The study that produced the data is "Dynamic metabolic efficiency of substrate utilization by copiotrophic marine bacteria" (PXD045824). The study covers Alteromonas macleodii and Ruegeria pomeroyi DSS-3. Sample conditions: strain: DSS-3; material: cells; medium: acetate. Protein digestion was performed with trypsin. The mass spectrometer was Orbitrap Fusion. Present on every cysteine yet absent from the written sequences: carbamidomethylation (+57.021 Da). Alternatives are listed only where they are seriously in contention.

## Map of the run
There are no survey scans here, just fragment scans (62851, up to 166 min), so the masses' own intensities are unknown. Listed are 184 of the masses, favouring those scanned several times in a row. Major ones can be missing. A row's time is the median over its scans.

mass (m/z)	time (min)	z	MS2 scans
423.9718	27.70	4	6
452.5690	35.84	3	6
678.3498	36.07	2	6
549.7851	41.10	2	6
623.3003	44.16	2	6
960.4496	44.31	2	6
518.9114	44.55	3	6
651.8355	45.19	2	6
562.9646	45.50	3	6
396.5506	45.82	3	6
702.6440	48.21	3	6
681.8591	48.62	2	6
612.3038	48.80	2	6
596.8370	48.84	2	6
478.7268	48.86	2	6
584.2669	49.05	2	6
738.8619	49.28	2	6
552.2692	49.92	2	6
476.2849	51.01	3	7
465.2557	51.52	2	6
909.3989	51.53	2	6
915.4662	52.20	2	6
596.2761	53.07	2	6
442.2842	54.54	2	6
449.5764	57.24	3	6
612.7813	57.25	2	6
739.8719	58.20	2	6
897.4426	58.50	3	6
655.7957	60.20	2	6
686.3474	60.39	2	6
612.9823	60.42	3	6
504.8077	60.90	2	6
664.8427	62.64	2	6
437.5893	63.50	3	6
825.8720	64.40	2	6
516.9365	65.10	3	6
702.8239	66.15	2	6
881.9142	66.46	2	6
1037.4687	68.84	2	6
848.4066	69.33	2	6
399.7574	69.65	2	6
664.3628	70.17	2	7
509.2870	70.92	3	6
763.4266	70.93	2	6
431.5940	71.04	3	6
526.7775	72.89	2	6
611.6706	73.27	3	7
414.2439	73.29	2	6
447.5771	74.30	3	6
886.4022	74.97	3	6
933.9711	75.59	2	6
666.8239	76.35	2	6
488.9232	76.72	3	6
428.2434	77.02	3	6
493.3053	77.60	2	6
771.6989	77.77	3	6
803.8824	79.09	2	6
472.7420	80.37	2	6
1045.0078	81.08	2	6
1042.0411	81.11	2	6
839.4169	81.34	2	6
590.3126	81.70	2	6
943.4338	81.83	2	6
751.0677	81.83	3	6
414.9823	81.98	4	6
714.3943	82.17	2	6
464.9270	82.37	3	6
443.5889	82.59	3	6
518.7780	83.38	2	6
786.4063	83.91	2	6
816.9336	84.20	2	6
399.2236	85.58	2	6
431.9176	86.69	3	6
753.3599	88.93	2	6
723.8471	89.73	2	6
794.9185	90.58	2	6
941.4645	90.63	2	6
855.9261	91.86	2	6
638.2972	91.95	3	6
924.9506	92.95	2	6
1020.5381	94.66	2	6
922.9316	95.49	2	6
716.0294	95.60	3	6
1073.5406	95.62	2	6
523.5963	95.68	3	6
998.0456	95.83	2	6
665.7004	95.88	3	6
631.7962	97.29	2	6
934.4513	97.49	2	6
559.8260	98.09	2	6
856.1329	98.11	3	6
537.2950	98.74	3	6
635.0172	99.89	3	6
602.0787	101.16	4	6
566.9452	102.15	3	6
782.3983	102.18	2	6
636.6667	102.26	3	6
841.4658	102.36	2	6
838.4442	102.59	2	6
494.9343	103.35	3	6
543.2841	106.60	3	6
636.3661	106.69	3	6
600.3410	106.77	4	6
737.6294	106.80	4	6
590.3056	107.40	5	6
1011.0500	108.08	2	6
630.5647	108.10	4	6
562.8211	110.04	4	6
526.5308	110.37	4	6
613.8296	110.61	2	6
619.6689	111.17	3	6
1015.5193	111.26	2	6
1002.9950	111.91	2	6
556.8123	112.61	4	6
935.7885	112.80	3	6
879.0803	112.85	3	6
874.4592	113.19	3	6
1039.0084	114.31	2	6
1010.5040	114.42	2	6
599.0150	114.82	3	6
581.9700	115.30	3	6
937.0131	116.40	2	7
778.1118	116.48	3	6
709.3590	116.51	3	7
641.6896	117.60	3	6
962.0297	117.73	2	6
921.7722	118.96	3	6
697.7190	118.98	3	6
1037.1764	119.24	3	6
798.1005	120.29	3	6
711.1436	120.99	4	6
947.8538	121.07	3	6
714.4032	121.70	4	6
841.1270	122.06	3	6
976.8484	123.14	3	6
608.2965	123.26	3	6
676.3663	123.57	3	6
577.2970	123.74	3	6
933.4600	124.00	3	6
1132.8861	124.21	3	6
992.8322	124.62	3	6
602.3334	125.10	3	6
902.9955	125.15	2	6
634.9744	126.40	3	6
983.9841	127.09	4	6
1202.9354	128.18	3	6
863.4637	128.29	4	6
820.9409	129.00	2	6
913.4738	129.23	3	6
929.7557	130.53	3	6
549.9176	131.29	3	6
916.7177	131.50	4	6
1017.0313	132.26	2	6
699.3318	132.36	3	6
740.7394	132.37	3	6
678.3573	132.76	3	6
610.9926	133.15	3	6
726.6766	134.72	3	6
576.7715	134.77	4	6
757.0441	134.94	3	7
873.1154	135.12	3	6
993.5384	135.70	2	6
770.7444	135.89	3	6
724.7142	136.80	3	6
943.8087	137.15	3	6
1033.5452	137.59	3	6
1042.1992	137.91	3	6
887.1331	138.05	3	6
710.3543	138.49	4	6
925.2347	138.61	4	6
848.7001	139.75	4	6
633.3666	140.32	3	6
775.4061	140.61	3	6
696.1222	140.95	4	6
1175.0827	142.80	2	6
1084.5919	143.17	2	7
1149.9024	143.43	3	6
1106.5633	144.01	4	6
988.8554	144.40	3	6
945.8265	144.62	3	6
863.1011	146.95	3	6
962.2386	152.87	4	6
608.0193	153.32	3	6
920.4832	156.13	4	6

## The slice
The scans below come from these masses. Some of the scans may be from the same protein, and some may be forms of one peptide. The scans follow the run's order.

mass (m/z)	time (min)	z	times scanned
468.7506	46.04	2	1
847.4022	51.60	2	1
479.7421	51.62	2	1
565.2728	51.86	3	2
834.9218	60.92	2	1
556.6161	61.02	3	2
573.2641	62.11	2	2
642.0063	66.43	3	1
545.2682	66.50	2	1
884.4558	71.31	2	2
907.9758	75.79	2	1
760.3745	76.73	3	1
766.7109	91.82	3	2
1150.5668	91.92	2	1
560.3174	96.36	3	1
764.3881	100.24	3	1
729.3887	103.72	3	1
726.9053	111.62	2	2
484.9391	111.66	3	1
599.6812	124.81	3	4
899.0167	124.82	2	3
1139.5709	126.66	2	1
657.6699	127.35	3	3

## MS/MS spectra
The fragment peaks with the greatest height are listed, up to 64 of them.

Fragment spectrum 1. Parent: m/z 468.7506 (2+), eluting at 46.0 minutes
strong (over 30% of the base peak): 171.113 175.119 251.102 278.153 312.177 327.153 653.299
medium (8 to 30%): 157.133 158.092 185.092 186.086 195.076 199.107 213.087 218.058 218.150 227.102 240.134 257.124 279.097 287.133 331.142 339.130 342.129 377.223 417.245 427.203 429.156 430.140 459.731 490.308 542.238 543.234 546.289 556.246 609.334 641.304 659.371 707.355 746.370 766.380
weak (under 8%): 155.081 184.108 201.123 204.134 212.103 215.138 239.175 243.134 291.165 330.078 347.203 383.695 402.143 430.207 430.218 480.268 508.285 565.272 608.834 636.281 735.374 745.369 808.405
First choice: GILPEDHR
Match probability: 90%
Source protein: Acetolactate synthase, catabolic, putative (SPO2885, Q5LPG3)
Fragment annotation: 175.119 = y1, 312.177 = y2, 427.203 = y3, 556.246 = y4, 653.299 = y5, 327.153 = y5²⁺, 766.380 = y6, 383.695 = y6²⁺, 171.113 = b2, 158.092 = y1-NH3, 199.107 = int PE-CO, 227.102 = int PE, 342.129 = int PED
Looks chimeric with: QTGCLVMK (2+), giving 278.153 = y2, 287.133 = b3, 377.223 = y3, 490.308 = y4, 707.355 = y6, 808.405 = y7

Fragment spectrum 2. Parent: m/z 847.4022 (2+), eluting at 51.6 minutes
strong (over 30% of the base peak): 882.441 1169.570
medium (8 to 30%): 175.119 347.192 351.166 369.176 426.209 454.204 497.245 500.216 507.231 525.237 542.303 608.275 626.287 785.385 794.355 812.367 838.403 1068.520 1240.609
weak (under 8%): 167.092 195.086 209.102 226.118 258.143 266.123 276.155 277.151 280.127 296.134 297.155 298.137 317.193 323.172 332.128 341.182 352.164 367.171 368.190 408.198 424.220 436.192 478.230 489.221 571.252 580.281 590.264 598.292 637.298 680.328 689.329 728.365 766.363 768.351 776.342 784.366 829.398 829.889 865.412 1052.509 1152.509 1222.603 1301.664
First choice: GTTGHATWPGGEPQAAR
Match probability: 99%
Source protein: Acetolactate synthase, catabolic, putative (SPO2885, Q5LPG3)
Fragment annotation: 175.119 = y1, 317.193 = y3, 542.303 = y5, 728.365 = y7, 785.385 = y8, 882.441 = y9, 1068.520 = y10, 1169.570 = y11, 1240.609 = y12, 689.329 = y13²⁺, 454.204 = b5, 525.237 = b6, 626.287 = b7, 812.367 = b8, 1152.509 = b12, 768.351 = y8-NH3, 865.412 = y9-NH3, 1222.603 = y12-H2O, 680.328 = y13-H2O²⁺, 436.192 = b5-H2O, 507.231 = b6-H2O, 608.275 = b7-H2O, 794.355 = b8-H2O, 426.209 = a5, 497.245 = a6, 598.292 = a7, 838.403 = precursor-H2O²⁺, 167.092 = int GH-CO, 195.086 = int GH, 209.102 = int HA, 226.118 = int PQ, 266.123 = int GHA, 296.134 = int TGH, 297.155 = int PQA, 367.171 = int TGHA, 368.190 = int PQAA

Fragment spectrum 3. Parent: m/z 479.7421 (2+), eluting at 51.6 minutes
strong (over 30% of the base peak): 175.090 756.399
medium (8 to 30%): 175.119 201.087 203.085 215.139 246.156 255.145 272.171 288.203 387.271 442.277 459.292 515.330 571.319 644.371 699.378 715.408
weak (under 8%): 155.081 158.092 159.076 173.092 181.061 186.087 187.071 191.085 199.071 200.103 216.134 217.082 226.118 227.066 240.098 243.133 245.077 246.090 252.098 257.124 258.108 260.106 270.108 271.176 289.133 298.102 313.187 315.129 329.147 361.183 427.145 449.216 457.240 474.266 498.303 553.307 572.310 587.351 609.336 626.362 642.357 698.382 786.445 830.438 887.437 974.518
First choice: AMGGAEGLPR
Match probability: 99%
Source protein: DUF2125 domain-containing protein (SPO3174, Q5LNM9)
Fragment annotation: 175.119 = y1, 272.171 = y2, 442.277 = y4, 571.319 = y5, 642.357 = y6, 699.378 = y7, 756.399 = y8, 887.437 = y9, 203.085 = b2, 260.106 = b3, 158.092 = y1-NH3, 255.145 = y2-NH3, 553.307 = y5-H2O, 175.090 = a2, 159.076 = int EG-CO, 186.087 = int GGA, 187.071 = int EG, 201.087 = int AE, 240.098 = int GAE-H2O, 246.090 = int MGG, 258.108 = int GAE, 315.129 = int GGAE
Looks chimeric with: ATAQLIDAR (2+), giving 173.092 = b2, 246.156 = y2, 361.183 = y3, 474.266 = y4, 587.351 = y5, 715.408 = y6, 786.445 = y7

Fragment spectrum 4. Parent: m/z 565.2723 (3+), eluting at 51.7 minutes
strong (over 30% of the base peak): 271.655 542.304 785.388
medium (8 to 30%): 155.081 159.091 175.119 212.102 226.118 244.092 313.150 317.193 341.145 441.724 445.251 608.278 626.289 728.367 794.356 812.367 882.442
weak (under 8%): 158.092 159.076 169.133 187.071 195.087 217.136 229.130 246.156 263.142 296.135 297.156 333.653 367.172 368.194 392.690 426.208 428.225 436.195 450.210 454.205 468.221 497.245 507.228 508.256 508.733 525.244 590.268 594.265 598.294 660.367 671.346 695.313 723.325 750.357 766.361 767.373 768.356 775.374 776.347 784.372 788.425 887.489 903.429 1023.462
Same neutral mass as scan 2, at another charge and at about the same time. Recurring here: that scan's b7, b8, y1, y3, y5, y7, y8 and y9.
First choice: GTTGHATWPGGEPQAAR
Match probability: 99%
Source protein: Acetolactate synthase, catabolic, putative (SPO2885, Q5LPG3)
Fragment annotation: 175.119 = y1, 246.156 = y2, 317.193 = y3, 445.251 = y4, 542.304 = y5, 271.655 = y5²⁺, 671.346 = y6, 728.367 = y7, 785.388 = y8, 882.442 = y9, 441.724 = y9²⁺, 159.076 = b2, 454.205 = b5, 525.244 = b6, 626.289 = b7, 812.367 = b8, 1023.462 = b11, 158.092 = y1-NH3, 229.130 = y2-NH3, 428.225 = y4-NH3, 263.142 = y5-NH3²⁺, 767.373 = y8-H2O, 436.195 = b5-H2O, 507.228 = b6-H2O, 608.278 = b7-H2O, 794.356 = b8-H2O, 426.208 = a5, 497.245 = a6, 598.294 = a7, 784.372 = a8, 155.081 = int PG, 187.071 = int GE, 195.087 = int GH, 212.102 = int PGG, 226.118 = int PQ, 244.092 = int GGE, 296.135 = int TGH, 297.156 = int PQA, 341.145 = int PGGE, 367.172 = int TGHA, 368.194 = int PQAA, 159.091 = imm. W

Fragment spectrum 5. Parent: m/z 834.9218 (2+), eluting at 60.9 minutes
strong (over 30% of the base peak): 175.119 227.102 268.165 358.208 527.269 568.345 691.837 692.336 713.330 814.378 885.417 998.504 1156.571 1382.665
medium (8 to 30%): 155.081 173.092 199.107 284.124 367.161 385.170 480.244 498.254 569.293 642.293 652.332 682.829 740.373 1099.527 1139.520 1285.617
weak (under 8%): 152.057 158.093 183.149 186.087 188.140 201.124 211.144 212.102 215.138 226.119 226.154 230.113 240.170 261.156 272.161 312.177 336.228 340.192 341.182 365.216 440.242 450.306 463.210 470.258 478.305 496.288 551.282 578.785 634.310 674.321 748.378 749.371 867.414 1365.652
First choice: ATLPEGTLATADSGAHR with an M+1 precursor
Match probability: 99%
Source protein: Acetolactate synthase, catabolic, putative (SPO2885, Q5LPG3)
Fragment annotation: 175.119 = y1, 312.177 = y2, 527.269 = y5, 642.293 = y6, 713.330 = y7, 814.378 = y8, 885.417 = y9, 998.504 = y10, 1156.571 = y12, 578.785 = y12²⁺, 1382.665 = y14, 691.837 = y14²⁺, 748.378 = y15²⁺, 173.092 = b2, 569.293 = b6, 1285.617 = b14, 158.093 = y1-NH3, 867.414 = y9-H2O, 634.310 = y13-H2O²⁺, 1365.652 = y14-NH3, 682.829 = y14-H2O²⁺, 155.081 = b2-H2O, 268.165 = b3-H2O, 365.216 = b4-H2O, 551.282 = b6-H2O, 652.332 = b7-H2O, 183.149 = int LP-CO, 199.107 = int PE-CO, 211.144 = int LP, 215.138 = int TL, 227.102 = int PE, 272.161 = int GTL, 284.124 = int PEG, 385.170 = int PEGT, 498.254 = int PEGTL, 692.336 = y14²⁺ M+1

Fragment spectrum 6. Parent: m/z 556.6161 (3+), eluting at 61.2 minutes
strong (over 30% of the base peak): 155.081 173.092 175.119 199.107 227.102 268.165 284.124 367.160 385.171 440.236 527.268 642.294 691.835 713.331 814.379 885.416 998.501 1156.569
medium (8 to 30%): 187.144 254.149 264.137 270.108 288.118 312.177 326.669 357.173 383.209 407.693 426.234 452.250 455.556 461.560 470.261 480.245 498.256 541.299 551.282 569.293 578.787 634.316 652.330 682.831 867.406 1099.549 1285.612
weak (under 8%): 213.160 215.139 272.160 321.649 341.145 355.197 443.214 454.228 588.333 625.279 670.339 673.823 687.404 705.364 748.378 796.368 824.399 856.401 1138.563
First choice: ATLPEGTLATADSGAHR
Match probability: 99%
Source protein: Acetolactate synthase, catabolic, putative (SPO2885, Q5LPG3)
Fragment annotation: 175.119 = y1, 312.177 = y2, 440.236 = y4, 527.268 = y5, 264.137 = y5²⁺, 642.294 = y6, 321.649 = y6²⁺, 713.331 = y7, 357.173 = y7²⁺, 814.379 = y8, 407.693 = y8²⁺, 885.416 = y9, 443.214 = y9²⁺, 998.501 = y10, 1099.549 = y11, 1156.569 = y12, 578.787 = y12²⁺, 691.835 = y14²⁺, 461.560 = y14³⁺, 748.378 = y15²⁺, 173.092 = b2, 569.293 = b6, 670.339 = b7, 796.368 = y8-H2O, 867.406 = y9-H2O, 1138.563 = y12-H2O, 682.831 = y14-H2O²⁺, 155.081 = b2-H2O, 268.165 = b3-H2O, 551.282 = b6-H2O, 652.330 = b7-H2O, 541.299 = a6, 187.144 = int TL-CO, 199.107 = int PE-CO, 215.139 = int TL, 227.102 = int PE, 254.149 = int GTL-H2O, 270.108 = int EGT-H2O, 272.160 = int GTL, 284.124 = int PEG, 288.118 = int EGT, 385.171 = int PEGT, 498.256 = int PEGTL

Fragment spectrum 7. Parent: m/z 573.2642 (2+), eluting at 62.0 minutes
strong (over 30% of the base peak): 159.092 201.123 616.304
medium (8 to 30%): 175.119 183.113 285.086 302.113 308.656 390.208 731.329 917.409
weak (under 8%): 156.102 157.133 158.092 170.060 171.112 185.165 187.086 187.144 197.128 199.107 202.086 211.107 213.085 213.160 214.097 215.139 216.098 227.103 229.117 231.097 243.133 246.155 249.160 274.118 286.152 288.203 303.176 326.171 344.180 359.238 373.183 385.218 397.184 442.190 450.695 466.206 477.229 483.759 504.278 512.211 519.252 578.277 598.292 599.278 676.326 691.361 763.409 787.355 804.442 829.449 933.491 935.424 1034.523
First choice: EVWDPESQR
Match probability: 99%
Source protein: Acetolactate synthase, catabolic, putative (SPO2885, Q5LPG3)
Fragment annotation: 175.119 = y1, 303.176 = y2, 390.208 = y3, 519.252 = y4, 616.304 = y5, 308.656 = y5²⁺, 731.329 = y6, 917.409 = y7, 229.117 = b2, 158.092 = y1-NH3, 286.152 = y2-NH3, 373.183 = y3-NH3, 598.292 = y5-H2O, 599.278 = y5-NH3, 450.695 = y7-NH3²⁺, 211.107 = b2-H2O, 397.184 = b3-H2O, 512.211 = b4-H2O, 201.123 = a2, 199.107 = int PE-CO, 213.085 = int DP, 216.098 = int SQ, 227.103 = int PE, 274.118 = int WD-CO, 302.113 = int WD, 442.190 = int PESQ, 159.092 = imm. W

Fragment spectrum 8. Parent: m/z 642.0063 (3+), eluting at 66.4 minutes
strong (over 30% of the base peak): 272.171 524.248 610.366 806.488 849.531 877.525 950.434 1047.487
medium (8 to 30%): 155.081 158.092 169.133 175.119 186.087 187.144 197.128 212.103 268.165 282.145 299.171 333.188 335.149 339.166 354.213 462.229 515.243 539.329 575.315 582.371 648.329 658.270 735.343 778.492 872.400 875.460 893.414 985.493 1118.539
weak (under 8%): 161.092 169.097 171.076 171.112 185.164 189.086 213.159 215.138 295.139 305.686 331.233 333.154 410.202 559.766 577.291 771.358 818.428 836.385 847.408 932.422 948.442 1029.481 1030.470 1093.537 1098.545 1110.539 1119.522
First choice: RLTPAAPVAPGGTCLESAR
Match probability: 99%
Source protein: Acetolactate synthase, catabolic, putative (SPO2885, Q5LPG3)
Fragment annotation: 175.119 = y1, 333.188 = y3, 462.229 = y4, 575.315 = y5, 735.343 = y6, 836.385 = y7, 893.414 = y8, 950.434 = y9, 1047.487 = y10, 524.248 = y10²⁺, 559.766 = y11²⁺, 539.329 = b5, 610.366 = b6, 305.686 = b6²⁺, 354.213 = b7²⁺, 806.488 = b8, 877.525 = b9, 158.092 = y1-NH3, 932.422 = y9-H2O, 1029.481 = y10-H2O, 1030.470 = y10-NH3, 515.243 = y10-H2O²⁺, 582.371 = a6, 778.492 = a8, 849.531 = a9, 155.081 = int PG, 169.097 = int PA, 169.133 = int PV-CO, 171.112 = int VA, 187.144 = int LT-CO, 197.128 = int PV, 212.103 = int PGG, 215.138 = int LT, 268.165 = int APV

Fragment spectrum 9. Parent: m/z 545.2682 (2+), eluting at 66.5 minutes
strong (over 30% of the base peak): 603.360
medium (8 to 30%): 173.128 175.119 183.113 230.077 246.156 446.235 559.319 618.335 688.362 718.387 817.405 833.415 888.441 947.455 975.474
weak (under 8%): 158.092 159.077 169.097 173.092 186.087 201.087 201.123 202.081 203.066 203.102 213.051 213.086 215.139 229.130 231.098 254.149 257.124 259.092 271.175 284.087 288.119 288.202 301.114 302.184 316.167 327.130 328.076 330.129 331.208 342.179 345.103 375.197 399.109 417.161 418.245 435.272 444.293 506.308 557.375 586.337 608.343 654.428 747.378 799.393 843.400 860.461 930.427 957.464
First choice: AANDDPAFLR
Match probability: 99%
Source protein: Phosphoglycerate mutase family protein (SPO1970, Q5LS00)
Fragment annotation: 175.119 = y1, 288.202 = y2, 435.272 = y3, 506.308 = y4, 603.360 = y5, 302.184 = y5²⁺, 718.387 = y6, 833.415 = y7, 947.455 = y8, 257.124 = b3, 158.092 = y1-NH3, 271.175 = y2-NH3, 418.245 = y3-NH3, 586.337 = y5-NH3, 930.427 = y8-NH3, 229.130 = a3, 169.097 = int PA, 186.087 = int AN, 202.081 = int ND-CO, 213.086 = int DP, 230.077 = int ND, 301.114 = int AND, 316.167 = int PAF, 345.103 = int NDD
Looks chimeric with: LSAEEIAEAR (2+), giving 201.123 = b2, 246.156 = y2, 375.197 = y3, 446.235 = y4, 559.319 = y5, 688.362 = y6, 817.405 = y7, 888.441 = y8, 975.474 = y9

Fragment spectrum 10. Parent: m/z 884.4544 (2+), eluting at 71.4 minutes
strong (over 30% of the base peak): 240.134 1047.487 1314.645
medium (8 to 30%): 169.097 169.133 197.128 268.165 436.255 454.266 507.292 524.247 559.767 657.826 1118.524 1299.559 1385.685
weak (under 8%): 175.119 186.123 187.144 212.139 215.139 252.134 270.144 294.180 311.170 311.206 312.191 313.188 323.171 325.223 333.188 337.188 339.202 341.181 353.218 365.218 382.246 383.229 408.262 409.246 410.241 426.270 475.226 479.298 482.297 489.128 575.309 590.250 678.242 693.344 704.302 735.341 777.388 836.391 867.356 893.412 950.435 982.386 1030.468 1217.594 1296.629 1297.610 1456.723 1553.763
Against scan 8, this peptide measures about 156.10 Da lighter. Recurring here: scan 8's y5, y6, y7, y8, y9, y10, y10²⁺ and y11²⁺. Shifted by that mass: that scan's b5 to 383.229 (b4 here), b6 to 454.266 (b5 here).
First choice: LTPAAPVAPGGTCLESAR
Match probability: 99%
Source protein: Acetolactate synthase, catabolic, putative (SPO2885, Q5LPG3)
Fragment annotation: 175.119 = y1, 333.188 = y3, 575.309 = y5, 735.341 = y6, 836.391 = y7, 893.412 = y8, 950.435 = y9, 1047.487 = y10, 524.247 = y10²⁺, 1118.524 = y11, 559.767 = y11²⁺, 1217.594 = y12, 1314.645 = y13, 657.826 = y13²⁺, 1385.685 = y14, 693.344 = y14²⁺, 1456.723 = y15, 1553.763 = y16, 777.388 = y16²⁺, 215.139 = b2, 312.191 = b3, 383.229 = b4, 454.266 = b5, 1030.468 = y10-NH3, 1296.629 = y13-H2O, 1297.610 = y13-NH3, 197.128 = b2-H2O, 294.180 = b3-H2O, 365.218 = b4-H2O, 436.255 = b5-H2O, 187.144 = a2, 426.270 = a5, 169.097 = int PA, 240.134 = int PAA, 252.134 = int TPA-H2O, 268.165 = int APV, 270.144 = int TPA, 337.188 = int PAAP, 339.202 = int AAPV, 341.181 = int TPAA, 507.292 = int PAAPVA

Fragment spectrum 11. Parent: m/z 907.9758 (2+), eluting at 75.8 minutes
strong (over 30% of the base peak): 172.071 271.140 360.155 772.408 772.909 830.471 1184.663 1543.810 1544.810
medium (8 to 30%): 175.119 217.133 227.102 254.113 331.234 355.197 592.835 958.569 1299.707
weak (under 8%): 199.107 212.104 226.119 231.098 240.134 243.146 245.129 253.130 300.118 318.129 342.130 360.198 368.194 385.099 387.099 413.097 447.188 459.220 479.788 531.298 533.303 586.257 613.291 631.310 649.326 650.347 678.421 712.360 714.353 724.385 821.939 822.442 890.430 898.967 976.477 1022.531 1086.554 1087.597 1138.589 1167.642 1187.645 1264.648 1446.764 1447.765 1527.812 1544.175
First choice: no confident match
Some peaks fit a peptide that may have been co-isolated: NGVPFDPEKPTVTSGIR (2+), giving 172.071 = b2, 175.119 = y1, 271.140 = b3, 368.194 = b4, 533.303 = y5, 830.471 = y8, 958.569 = y9, 1184.663 = y11, 1446.764 = y13, 1543.810 = y14

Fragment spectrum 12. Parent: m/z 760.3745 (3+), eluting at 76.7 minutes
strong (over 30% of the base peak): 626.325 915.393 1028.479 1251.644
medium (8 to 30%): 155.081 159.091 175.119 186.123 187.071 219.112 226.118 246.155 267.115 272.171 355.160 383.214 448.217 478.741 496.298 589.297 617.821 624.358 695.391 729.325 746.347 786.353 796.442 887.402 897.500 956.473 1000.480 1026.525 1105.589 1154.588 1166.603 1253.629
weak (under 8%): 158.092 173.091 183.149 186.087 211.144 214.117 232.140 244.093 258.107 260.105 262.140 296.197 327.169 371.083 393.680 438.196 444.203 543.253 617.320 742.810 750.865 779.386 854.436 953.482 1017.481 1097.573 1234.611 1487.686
First choice: ERQEWGEIPGAETTAQLHAR
Match probability: 98%
Source protein: Phosphoglycerate mutase family protein (SPO1970, Q5LS00)
Fragment annotation: 175.119 = y1, 246.155 = y2, 383.214 = y3, 496.298 = y4, 624.358 = y5, 695.391 = y6, 796.442 = y7, 897.500 = y8, 1026.525 = y9, 1097.573 = y10, 1154.588 = y11, 1251.644 = y12, 626.325 = y12²⁺, 543.253 = b4, 729.325 = b5, 786.353 = b6, 393.680 = b6²⁺, 915.393 = b7, 1028.479 = b8, 1017.481 = b18²⁺, 158.092 = y1-NH3, 1234.611 = y12-NH3, 617.320 = y12-H2O²⁺, 887.402 = a7, 1000.480 = a8, 155.081 = int PG, 173.091 = int TA, 183.149 = int IP-CO, 187.071 = int GE, 211.144 = int IP, 226.118 = int PGA, 258.107 = int QE, 355.160 = int PGAE, 159.091 = imm. W

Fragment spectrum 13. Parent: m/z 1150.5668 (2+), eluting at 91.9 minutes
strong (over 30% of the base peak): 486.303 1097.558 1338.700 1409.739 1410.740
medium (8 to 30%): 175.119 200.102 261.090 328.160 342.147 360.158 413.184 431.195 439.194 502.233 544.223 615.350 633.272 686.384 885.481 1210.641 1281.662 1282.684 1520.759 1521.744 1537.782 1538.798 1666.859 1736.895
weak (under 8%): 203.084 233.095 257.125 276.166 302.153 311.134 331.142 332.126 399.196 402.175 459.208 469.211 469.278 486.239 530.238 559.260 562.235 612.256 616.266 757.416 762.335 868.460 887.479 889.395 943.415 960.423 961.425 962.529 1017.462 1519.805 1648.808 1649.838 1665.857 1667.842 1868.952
First choice: EMVAMAQQAGALPDQAAEPLTR with an M+2 precursor
Match probability: 99%
Source protein: DUF2125 domain-containing protein (SPO3174, Q5LNM9)
Fragment annotation: 175.119 = y1, 276.166 = y2, 486.303 = y4, 615.350 = y5, 686.384 = y6, 757.416 = y7, 885.481 = y8, 1097.558 = y10, 1210.641 = y11, 1338.700 = y13, 1409.739 = y14, 1537.782 = y15, 1665.857 = y16, 1736.895 = y17, 261.090 = b2, 360.158 = b3, 431.195 = b4, 562.235 = b5, 633.272 = b6, 889.395 = b8, 960.423 = b9, 469.278 = y4-NH3, 868.460 = y8-NH3, 1520.759 = y15-NH3, 342.147 = b3-H2O, 413.184 = b4-H2O, 544.223 = b5-H2O, 233.095 = a2, 200.102 = int AQ, 203.084 = int AM, 257.125 = int QQ, 302.153 = int MVA, 328.160 = int AQQ, 331.142 = int MAQ, 399.196 = int AQQA, 961.425 = b9 M+1, 1410.740 = y14 M+1, 1538.798 = y15 M+1, 1666.859 = y16 M+1

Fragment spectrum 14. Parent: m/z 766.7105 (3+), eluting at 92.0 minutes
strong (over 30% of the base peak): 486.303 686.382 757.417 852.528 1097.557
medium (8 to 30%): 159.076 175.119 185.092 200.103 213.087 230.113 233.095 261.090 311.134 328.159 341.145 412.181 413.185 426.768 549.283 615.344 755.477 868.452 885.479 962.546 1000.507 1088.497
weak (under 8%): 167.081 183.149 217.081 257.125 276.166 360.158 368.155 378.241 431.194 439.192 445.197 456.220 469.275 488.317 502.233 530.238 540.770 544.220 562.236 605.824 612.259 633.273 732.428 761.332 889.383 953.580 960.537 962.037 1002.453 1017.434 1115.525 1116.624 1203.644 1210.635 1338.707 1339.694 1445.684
First choice: EMVAMAQQAGALPDQAAEPLTR
Match probability: 99%
Source protein: DUF2125 domain-containing protein (SPO3174, Q5LNM9)
Fragment annotation: 175.119 = y1, 276.166 = y2, 486.303 = y4, 615.344 = y5, 686.382 = y6, 757.417 = y7, 885.479 = y8, 1000.507 = y9, 1097.557 = y10, 549.283 = y10²⁺, 1210.635 = y11, 605.824 = y11²⁺, 1338.707 = y13, 261.090 = b2, 360.158 = b3, 431.194 = b4, 562.236 = b5, 633.273 = b6, 761.332 = b7, 889.383 = b8, 469.275 = y4-NH3, 868.452 = y8-NH3, 540.770 = y10-NH3²⁺, 413.185 = b4-H2O, 544.220 = b5-H2O, 233.095 = a2, 185.092 = int PD-CO, 200.103 = int AQ, 213.087 = int PD, 257.125 = int QQ, 328.159 = int AQQ, 341.145 = int PDQ, 412.181 = int PDQA, 612.259 = int PDQAAE
Looks chimeric with: SASEGDADRLITQTPPAVLVTR (3+), giving 159.076 = b2, 488.317 = y4, 755.477 = y7, 852.528 = y8, 953.580 = y9, 1002.453 = b10, 1115.525 = b11, 1445.684 = b14

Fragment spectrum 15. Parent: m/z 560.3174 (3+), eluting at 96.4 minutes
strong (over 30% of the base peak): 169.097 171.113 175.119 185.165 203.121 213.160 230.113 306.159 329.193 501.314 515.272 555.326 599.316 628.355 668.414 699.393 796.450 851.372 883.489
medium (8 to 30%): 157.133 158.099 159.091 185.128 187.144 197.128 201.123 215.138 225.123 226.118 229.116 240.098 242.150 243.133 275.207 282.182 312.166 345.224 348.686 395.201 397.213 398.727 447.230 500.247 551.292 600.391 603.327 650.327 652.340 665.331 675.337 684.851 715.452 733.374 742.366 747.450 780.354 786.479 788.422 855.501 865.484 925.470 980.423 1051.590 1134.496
First choice: ADRLVLQSPAIWPGR
Match probability: 99%
Source protein: DUF2125 domain-containing protein (SPO3174, Q5LNM9)
Fragment annotation: 175.119 = y1, 329.193 = y3, 515.272 = y4, 628.355 = y5, 699.393 = y6, 796.450 = y7, 398.727 = y7²⁺, 555.326 = b5, 668.414 = b6, 1051.590 = b10, 312.166 = y3-NH3, 865.484 = b8-H2O, 282.182 = int PAI, 159.091 = imm. W

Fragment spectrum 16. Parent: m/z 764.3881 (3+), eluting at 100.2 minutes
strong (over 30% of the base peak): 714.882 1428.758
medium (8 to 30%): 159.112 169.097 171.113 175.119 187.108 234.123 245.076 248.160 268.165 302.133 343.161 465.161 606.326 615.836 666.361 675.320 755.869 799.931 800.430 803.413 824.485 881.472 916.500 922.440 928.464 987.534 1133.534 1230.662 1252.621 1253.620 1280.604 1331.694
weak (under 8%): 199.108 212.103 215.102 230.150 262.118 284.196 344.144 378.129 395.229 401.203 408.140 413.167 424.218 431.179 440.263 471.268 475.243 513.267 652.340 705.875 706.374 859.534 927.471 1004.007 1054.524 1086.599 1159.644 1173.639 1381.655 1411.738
First choice: VSVDEYGIPTGSVALKAENWR
Match probability: 90%
Source protein: DUF2125 domain-containing protein (SPO3174, Q5LNM9)
Fragment annotation: 175.119 = y1, 475.243 = y3, 675.320 = y5, 803.413 = y6, 916.500 = y7, 987.534 = y8, 1086.599 = y9, 1173.639 = y10, 1230.662 = y11, 615.836 = y11²⁺, 1331.694 = y12, 666.361 = y12²⁺, 1428.758 = y13, 714.882 = y13²⁺, 799.931 = y15²⁺, 881.472 = y16²⁺, 187.108 = b2, 401.203 = b4, 1411.738 = y13-NH3, 705.875 = y13-H2O²⁺, 706.374 = y13-NH3²⁺, 169.097 = b2-H2O, 268.165 = b3-H2O, 800.430 = b16-NH3²⁺, 159.112 = a2, 171.113 = int GI, 199.108 = int PT, 215.102 = int VD, 245.076 = int DE, 284.196 = int VAL, 302.133 = int SVD, 343.161 = int PTGS, 344.144 = int VDE, 408.140 = int DEY, 431.179 = int SVDE, 465.161 = int DEYG, 513.267 = int PTGSVA
Looks chimeric with: NFFDRIEPNFTK (2+), giving 248.160 = y2, 262.118 = b2, 395.229 = y3, 606.326 = y5, 922.440 = b7, 1133.534 = b9, 1280.604 = b10, 1381.655 = b11

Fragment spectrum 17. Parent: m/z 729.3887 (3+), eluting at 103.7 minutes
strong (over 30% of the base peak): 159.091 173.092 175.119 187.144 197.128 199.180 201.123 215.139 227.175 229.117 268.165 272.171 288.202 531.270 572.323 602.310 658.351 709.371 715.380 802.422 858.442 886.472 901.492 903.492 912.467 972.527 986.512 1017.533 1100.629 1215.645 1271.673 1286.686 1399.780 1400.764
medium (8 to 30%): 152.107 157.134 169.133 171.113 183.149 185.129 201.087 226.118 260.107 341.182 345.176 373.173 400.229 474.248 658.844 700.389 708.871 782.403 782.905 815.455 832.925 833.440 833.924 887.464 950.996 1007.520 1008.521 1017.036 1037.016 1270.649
First choice: LTAEGSDIIADKAVSLAMQPR
Match probability: 99%
Source protein: Acetolactate synthase, catabolic, putative (SPO2885, Q5LPG3)
Fragment annotation: 175.119 = y1, 272.171 = y2, 400.229 = y3, 531.270 = y4, 602.310 = y5, 802.422 = y7, 901.492 = y8, 972.527 = y9, 1100.629 = y10, 1215.645 = y11, 1286.686 = y12, 1399.780 = y13, 700.389 = y13²⁺, 886.472 = y17²⁺, 950.996 = y18²⁺, 986.512 = y19²⁺, 215.139 = b2, 197.128 = b2-H2O, 268.165 = b3-H2O, 187.144 = a2, 157.134 = int IA-CO, 171.113 = int AV, 173.092 = int TA, 185.129 = int IA, 199.180 = int II-CO, 201.087 = int AE, 201.123 = int SL, 226.118 = int QP, 227.175 = int II, 229.117 = int DI, 260.107 = int MQ, 373.173 = int GSDI

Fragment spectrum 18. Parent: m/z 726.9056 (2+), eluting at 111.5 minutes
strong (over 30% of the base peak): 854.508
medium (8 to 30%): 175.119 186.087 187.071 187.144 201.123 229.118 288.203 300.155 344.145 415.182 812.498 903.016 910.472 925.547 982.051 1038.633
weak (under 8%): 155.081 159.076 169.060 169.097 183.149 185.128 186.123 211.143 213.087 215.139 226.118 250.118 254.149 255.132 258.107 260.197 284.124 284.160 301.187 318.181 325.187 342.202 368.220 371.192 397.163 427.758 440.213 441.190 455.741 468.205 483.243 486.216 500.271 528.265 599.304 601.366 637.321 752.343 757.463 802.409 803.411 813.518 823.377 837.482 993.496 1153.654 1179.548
First choice: ADLDLAPGVALELR
Match probability: 99%
Source protein: DUF2125 domain-containing protein (SPO3174, Q5LNM9)
Fragment annotation: 175.119 = y1, 288.203 = y2, 601.366 = y5, 757.463 = y7, 854.508 = y8, 427.758 = y8²⁺, 925.547 = y9, 1038.633 = y10, 1153.654 = y11, 187.071 = b2, 300.155 = b3, 415.182 = b4, 528.265 = b5, 599.304 = b6, 837.482 = y8-NH3, 169.060 = b2-H2O, 159.076 = a2, 500.271 = a5, 155.081 = int PG, 169.097 = int AP, 185.128 = int LA, 201.123 = int DL-CO, 226.118 = int APG, 229.118 = int DL, 254.149 = int PGV, 325.187 = int APGV, 342.202 = int LDL, 344.145 = int DLD

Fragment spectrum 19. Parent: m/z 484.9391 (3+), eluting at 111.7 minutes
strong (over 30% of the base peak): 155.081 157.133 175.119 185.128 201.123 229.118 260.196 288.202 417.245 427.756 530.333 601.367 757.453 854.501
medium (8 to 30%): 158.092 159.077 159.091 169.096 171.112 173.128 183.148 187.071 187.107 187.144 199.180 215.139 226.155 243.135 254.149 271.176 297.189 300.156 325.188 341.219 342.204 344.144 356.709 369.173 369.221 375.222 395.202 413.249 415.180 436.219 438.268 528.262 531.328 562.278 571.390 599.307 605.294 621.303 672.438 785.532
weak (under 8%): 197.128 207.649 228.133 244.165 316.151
Same neutral mass as scan 18, at another charge and at about the same time. Recurring here: that scan's b5, b6, y1, y2, y5, y7, y8 and y8²⁺.
First choice: ADLDLAPGVALELR
Match probability: 99%
Source protein: DUF2125 domain-containing protein (SPO3174, Q5LNM9)
Fragment annotation: 175.119 = y1, 288.202 = y2, 417.245 = y3, 530.333 = y4, 601.367 = y5, 757.453 = y7, 854.501 = y8, 427.756 = y8²⁺, 187.071 = b2, 300.156 = b3, 415.180 = b4, 528.262 = b5, 599.307 = b6, 158.092 = y1-NH3, 271.176 = y2-NH3, 342.204 = y6-NH3²⁺, 159.077 = a2, 155.081 = int PG, 157.133 = int LA-CO, 169.096 = int AP, 171.112 = int VA, 185.128 = int LA, 201.123 = int DL-CO, 215.139 = int LE-CO, 228.133 = int GVA, 229.118 = int DL, 243.135 = int LE, 254.149 = int PGV, 325.188 = int APGV, 341.219 = int GVAL, 344.144 = int DLD, 438.268 = int PGVAL

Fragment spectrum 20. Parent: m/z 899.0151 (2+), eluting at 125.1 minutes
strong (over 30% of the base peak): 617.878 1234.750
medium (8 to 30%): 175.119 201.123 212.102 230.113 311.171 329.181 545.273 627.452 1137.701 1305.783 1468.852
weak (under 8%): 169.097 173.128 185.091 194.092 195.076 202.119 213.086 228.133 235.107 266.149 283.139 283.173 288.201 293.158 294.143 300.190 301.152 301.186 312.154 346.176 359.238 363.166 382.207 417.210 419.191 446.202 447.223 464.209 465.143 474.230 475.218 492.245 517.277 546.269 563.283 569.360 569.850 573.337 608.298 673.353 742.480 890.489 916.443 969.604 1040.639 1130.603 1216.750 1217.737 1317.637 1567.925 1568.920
First choice: QTVYAPPAGAVDLLLIR
Match probability: 99%
Source protein: Phosphoglycerate mutase family protein (SPO1970, Q5LS00)
Fragment annotation: 175.119 = y1, 288.201 = y2, 627.452 = y5, 742.480 = y6, 969.604 = y9, 1040.639 = y10, 1137.701 = y11, 569.360 = y11²⁺, 1234.750 = y12, 617.878 = y12²⁺, 1305.783 = y13, 1468.852 = y14, 1567.925 = y15, 230.113 = b2, 329.181 = b3, 492.245 = b4, 563.283 = b5, 1216.750 = y12-H2O, 1217.737 = y12-NH3, 212.102 = b2-H2O, 213.086 = b2-NH3, 311.171 = b3-H2O, 312.154 = b3-NH3, 474.230 = b4-H2O, 475.218 = b4-NH3, 545.273 = b5-H2O, 202.119 = a2, 301.186 = a3, 890.489 = precursor-NH3²⁺, 169.097 = int AP, 173.128 = int TV-CO, 201.123 = int TV, 228.133 = int GAV, 235.107 = int YA, 266.149 = int APP, 1568.920 = y15 M+1

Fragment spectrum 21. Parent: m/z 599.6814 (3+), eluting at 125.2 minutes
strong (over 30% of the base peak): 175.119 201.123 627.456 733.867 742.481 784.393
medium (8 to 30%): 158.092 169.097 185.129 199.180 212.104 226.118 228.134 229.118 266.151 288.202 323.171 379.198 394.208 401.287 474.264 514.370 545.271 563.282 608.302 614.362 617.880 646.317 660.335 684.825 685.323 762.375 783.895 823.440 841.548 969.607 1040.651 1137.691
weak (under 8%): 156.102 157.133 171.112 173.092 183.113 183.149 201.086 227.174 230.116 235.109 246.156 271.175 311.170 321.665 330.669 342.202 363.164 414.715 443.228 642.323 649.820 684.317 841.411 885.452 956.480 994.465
The same neutral mass as scan 20, in a different charge state and at about the same time. Recurring here: scan 20's y1, y2, y5, y6, y9, y10, y11 and y12²⁺.
First choice: QTVYAPPAGAVDLLLIR
Match probability: 99%
Source protein: Phosphoglycerate mutase family protein (SPO1970, Q5LS00)
Fragment annotation: 175.119 = y1, 288.202 = y2, 401.287 = y3, 514.370 = y4, 627.456 = y5, 742.481 = y6, 841.548 = y7, 969.607 = y9, 1040.651 = y10, 1137.691 = y11, 617.880 = y12²⁺, 230.116 = b2, 563.282 = b5, 660.335 = b6, 885.452 = b9, 956.480 = b10, 158.092 = y1-NH3, 271.175 = y2-NH3, 212.104 = b2-H2O, 311.170 = b3-H2O, 545.271 = b5-H2O, 642.323 = b6-H2O, 169.097 = int AP, 171.112 = int AV, 183.113 = int TV-H2O, 199.180 = int LL-CO, 201.123 = int TV, 226.118 = int PAG, 227.174 = int LL, 228.134 = int GAV, 229.118 = int DL, 235.109 = int YA, 266.151 = int APP, 323.171 = int PPAG, 342.202 = int DLL, 394.208 = int PPAGA

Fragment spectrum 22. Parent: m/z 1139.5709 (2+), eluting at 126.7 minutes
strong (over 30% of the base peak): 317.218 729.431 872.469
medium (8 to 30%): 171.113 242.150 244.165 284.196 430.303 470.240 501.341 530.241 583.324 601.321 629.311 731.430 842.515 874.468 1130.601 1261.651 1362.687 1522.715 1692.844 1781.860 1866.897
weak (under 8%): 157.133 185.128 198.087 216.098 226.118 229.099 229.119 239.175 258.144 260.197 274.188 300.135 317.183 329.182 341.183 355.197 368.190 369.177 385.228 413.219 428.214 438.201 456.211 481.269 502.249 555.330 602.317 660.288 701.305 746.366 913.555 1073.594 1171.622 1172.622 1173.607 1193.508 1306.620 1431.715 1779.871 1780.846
First choice: GLIQSSGLCTMGCALPMAIGLK
Match probability: 99%
Source protein: Acetolactate synthase, catabolic, putative (SPO2885, Q5LPG3)
Fragment annotation: 260.197 = y2, 317.218 = y3, 430.303 = y4, 501.341 = y5, 729.431 = y7, 842.515 = y8, 913.555 = y9, 1073.594 = y10, 1130.601 = y11, 1261.651 = y12, 1362.687 = y13, 1522.715 = y14, 1692.844 = y16, 1779.871 = y17, 1866.897 = y18, 171.113 = b2, 284.196 = b3, 481.269 = b5-H2O, 157.133 = int AL-CO, 185.128 = int AL, 198.087 = int QS-H2O, 216.098 = int QS, 229.099 = int PM, 242.150 = int IQ, 258.144 = int SGL, 300.135 = int PMA, 329.182 = int IQS, 413.219 = int ALPM, 470.240 = int PMAIG, 583.324 = int PMAIGL

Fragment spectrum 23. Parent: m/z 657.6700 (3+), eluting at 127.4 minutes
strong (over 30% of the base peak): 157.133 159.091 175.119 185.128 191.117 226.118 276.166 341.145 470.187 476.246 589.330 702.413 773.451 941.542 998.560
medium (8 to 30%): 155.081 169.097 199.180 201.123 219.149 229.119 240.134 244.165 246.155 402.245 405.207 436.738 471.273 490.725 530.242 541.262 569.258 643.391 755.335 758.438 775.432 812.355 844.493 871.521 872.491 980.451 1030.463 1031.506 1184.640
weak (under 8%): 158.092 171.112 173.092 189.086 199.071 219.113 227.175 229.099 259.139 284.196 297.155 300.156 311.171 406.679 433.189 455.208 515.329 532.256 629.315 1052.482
First choice: AFPQDEVWGPAAIIAETR
Match probability: 99%
Source protein: Acetolactate synthase, catabolic, putative (SPO2885, Q5LPG3)
Fragment annotation: 175.119 = y1, 276.166 = y2, 405.207 = y3, 476.246 = y4, 589.330 = y5, 702.413 = y6, 773.451 = y7, 844.493 = y8, 941.542 = y9, 471.273 = y9²⁺, 998.560 = y10, 1184.640 = y11, 219.113 = b2, 1030.463 = b9, 158.092 = y1-NH3, 259.139 = y2-NH3, 191.117 = a2, 155.081 = int GP, 157.133 = int AI-CO, 169.097 = int PA, 185.128 = int AI, 199.180 = int II-CO, 201.123 = int EV-CO, 226.118 = int PQ, 227.175 = int II, 229.119 = int EV, 240.134 = int PAA, 297.155 = int GPAA, 341.145 = int PQD, 470.187 = int PQDE, 569.258 = int PQDEV, 755.335 = int PQDEVW, 159.091 = imm. W

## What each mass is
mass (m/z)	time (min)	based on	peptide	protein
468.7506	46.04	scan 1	GILPEDHR	Acetolactate synthase, catabolic, putative (Q5LPG3)
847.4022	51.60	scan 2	GTTGHATWPGGEPQAAR	Acetolactate synthase, catabolic, putative (Q5LPG3)
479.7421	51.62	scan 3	AMGGAEGLPR	DUF2125 domain-containing protein (Q5LNM9)
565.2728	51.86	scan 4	GTTGHATWPGGEPQAAR	Acetolactate synthase, catabolic, putative (Q5LPG3)
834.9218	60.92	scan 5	ATLPEGTLATADSGAHR with an M+1 precursor	Acetolactate synthase, catabolic, putative (Q5LPG3)
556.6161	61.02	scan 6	ATLPEGTLATADSGAHR	Acetolactate synthase, catabolic, putative (Q5LPG3)
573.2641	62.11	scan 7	EVWDPESQR	Acetolactate synthase, catabolic, putative (Q5LPG3)
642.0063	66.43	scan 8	RLTPAAPVAPGGTCLESAR	Acetolactate synthase, catabolic, putative (Q5LPG3)
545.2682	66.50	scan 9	AANDDPAFLR	Phosphoglycerate mutase family protein (Q5LS00)
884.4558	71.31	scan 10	LTPAAPVAPGGTCLESAR	Acetolactate synthase, catabolic, putative (Q5LPG3)
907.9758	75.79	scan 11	no label	-
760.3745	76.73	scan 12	ERQEWGEIPGAETTAQLHAR	Phosphoglycerate mutase family protein (Q5LS00)
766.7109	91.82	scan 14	EMVAMAQQAGALPDQAAEPLTR	DUF2125 domain-containing protein (Q5LNM9)
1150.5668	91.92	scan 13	EMVAMAQQAGALPDQAAEPLTR with an M+2 precursor	DUF2125 domain-containing protein (Q5LNM9)
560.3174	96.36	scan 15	ADRLVLQSPAIWPGR	DUF2125 domain-containing protein (Q5LNM9)
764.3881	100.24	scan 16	VSVDEYGIPTGSVALKAENWR	DUF2125 domain-containing protein (Q5LNM9)
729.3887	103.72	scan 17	LTAEGSDIIADKAVSLAMQPR	Acetolactate synthase, catabolic, putative (Q5LPG3)
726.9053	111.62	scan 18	ADLDLAPGVALELR	DUF2125 domain-containing protein (Q5LNM9)
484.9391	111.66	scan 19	ADLDLAPGVALELR	DUF2125 domain-containing protein (Q5LNM9)
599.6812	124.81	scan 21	QTVYAPPAGAVDLLLIR	Phosphoglycerate mutase family protein (Q5LS00)
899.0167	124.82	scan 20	QTVYAPPAGAVDLLLIR	Phosphoglycerate mutase family protein (Q5LS00)
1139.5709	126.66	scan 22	GLIQSSGLCTMGCALPMAIGLK	Acetolactate synthase, catabolic, putative (Q5LPG3)
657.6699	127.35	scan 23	AFPQDEVWGPAAIIAETR	Acetolactate synthase, catabolic, putative (Q5LPG3)

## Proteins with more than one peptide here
- Scans 1, 2, 4, 5, 6, 7, 8, 10, 17, 22 and 23: 9 peptides of Acetolactate synthase, catabolic, putative (SPO2885, Q5LPG3). These scans cover residues 133-153, 177-195, 240-247, 289-297, 331-347, 353-387 and 401-422 of its 539 residues.
- Scans 3, 13, 14, 15, 16, 18 and 19: 5 peptides of DUF2125 domain-containing protein (SPO3174, Q5LNM9). These scans cover residues 96-110, 138-151, 206-215 and 267-309 of its 351 residues.
- Scans 9, 12, 20 and 21: 3 peptides of Phosphoglycerate mutase family protein (SPO1970, Q5LS00). These scans cover residues 7-23, 116-125 and 128-147 of its 218 residues.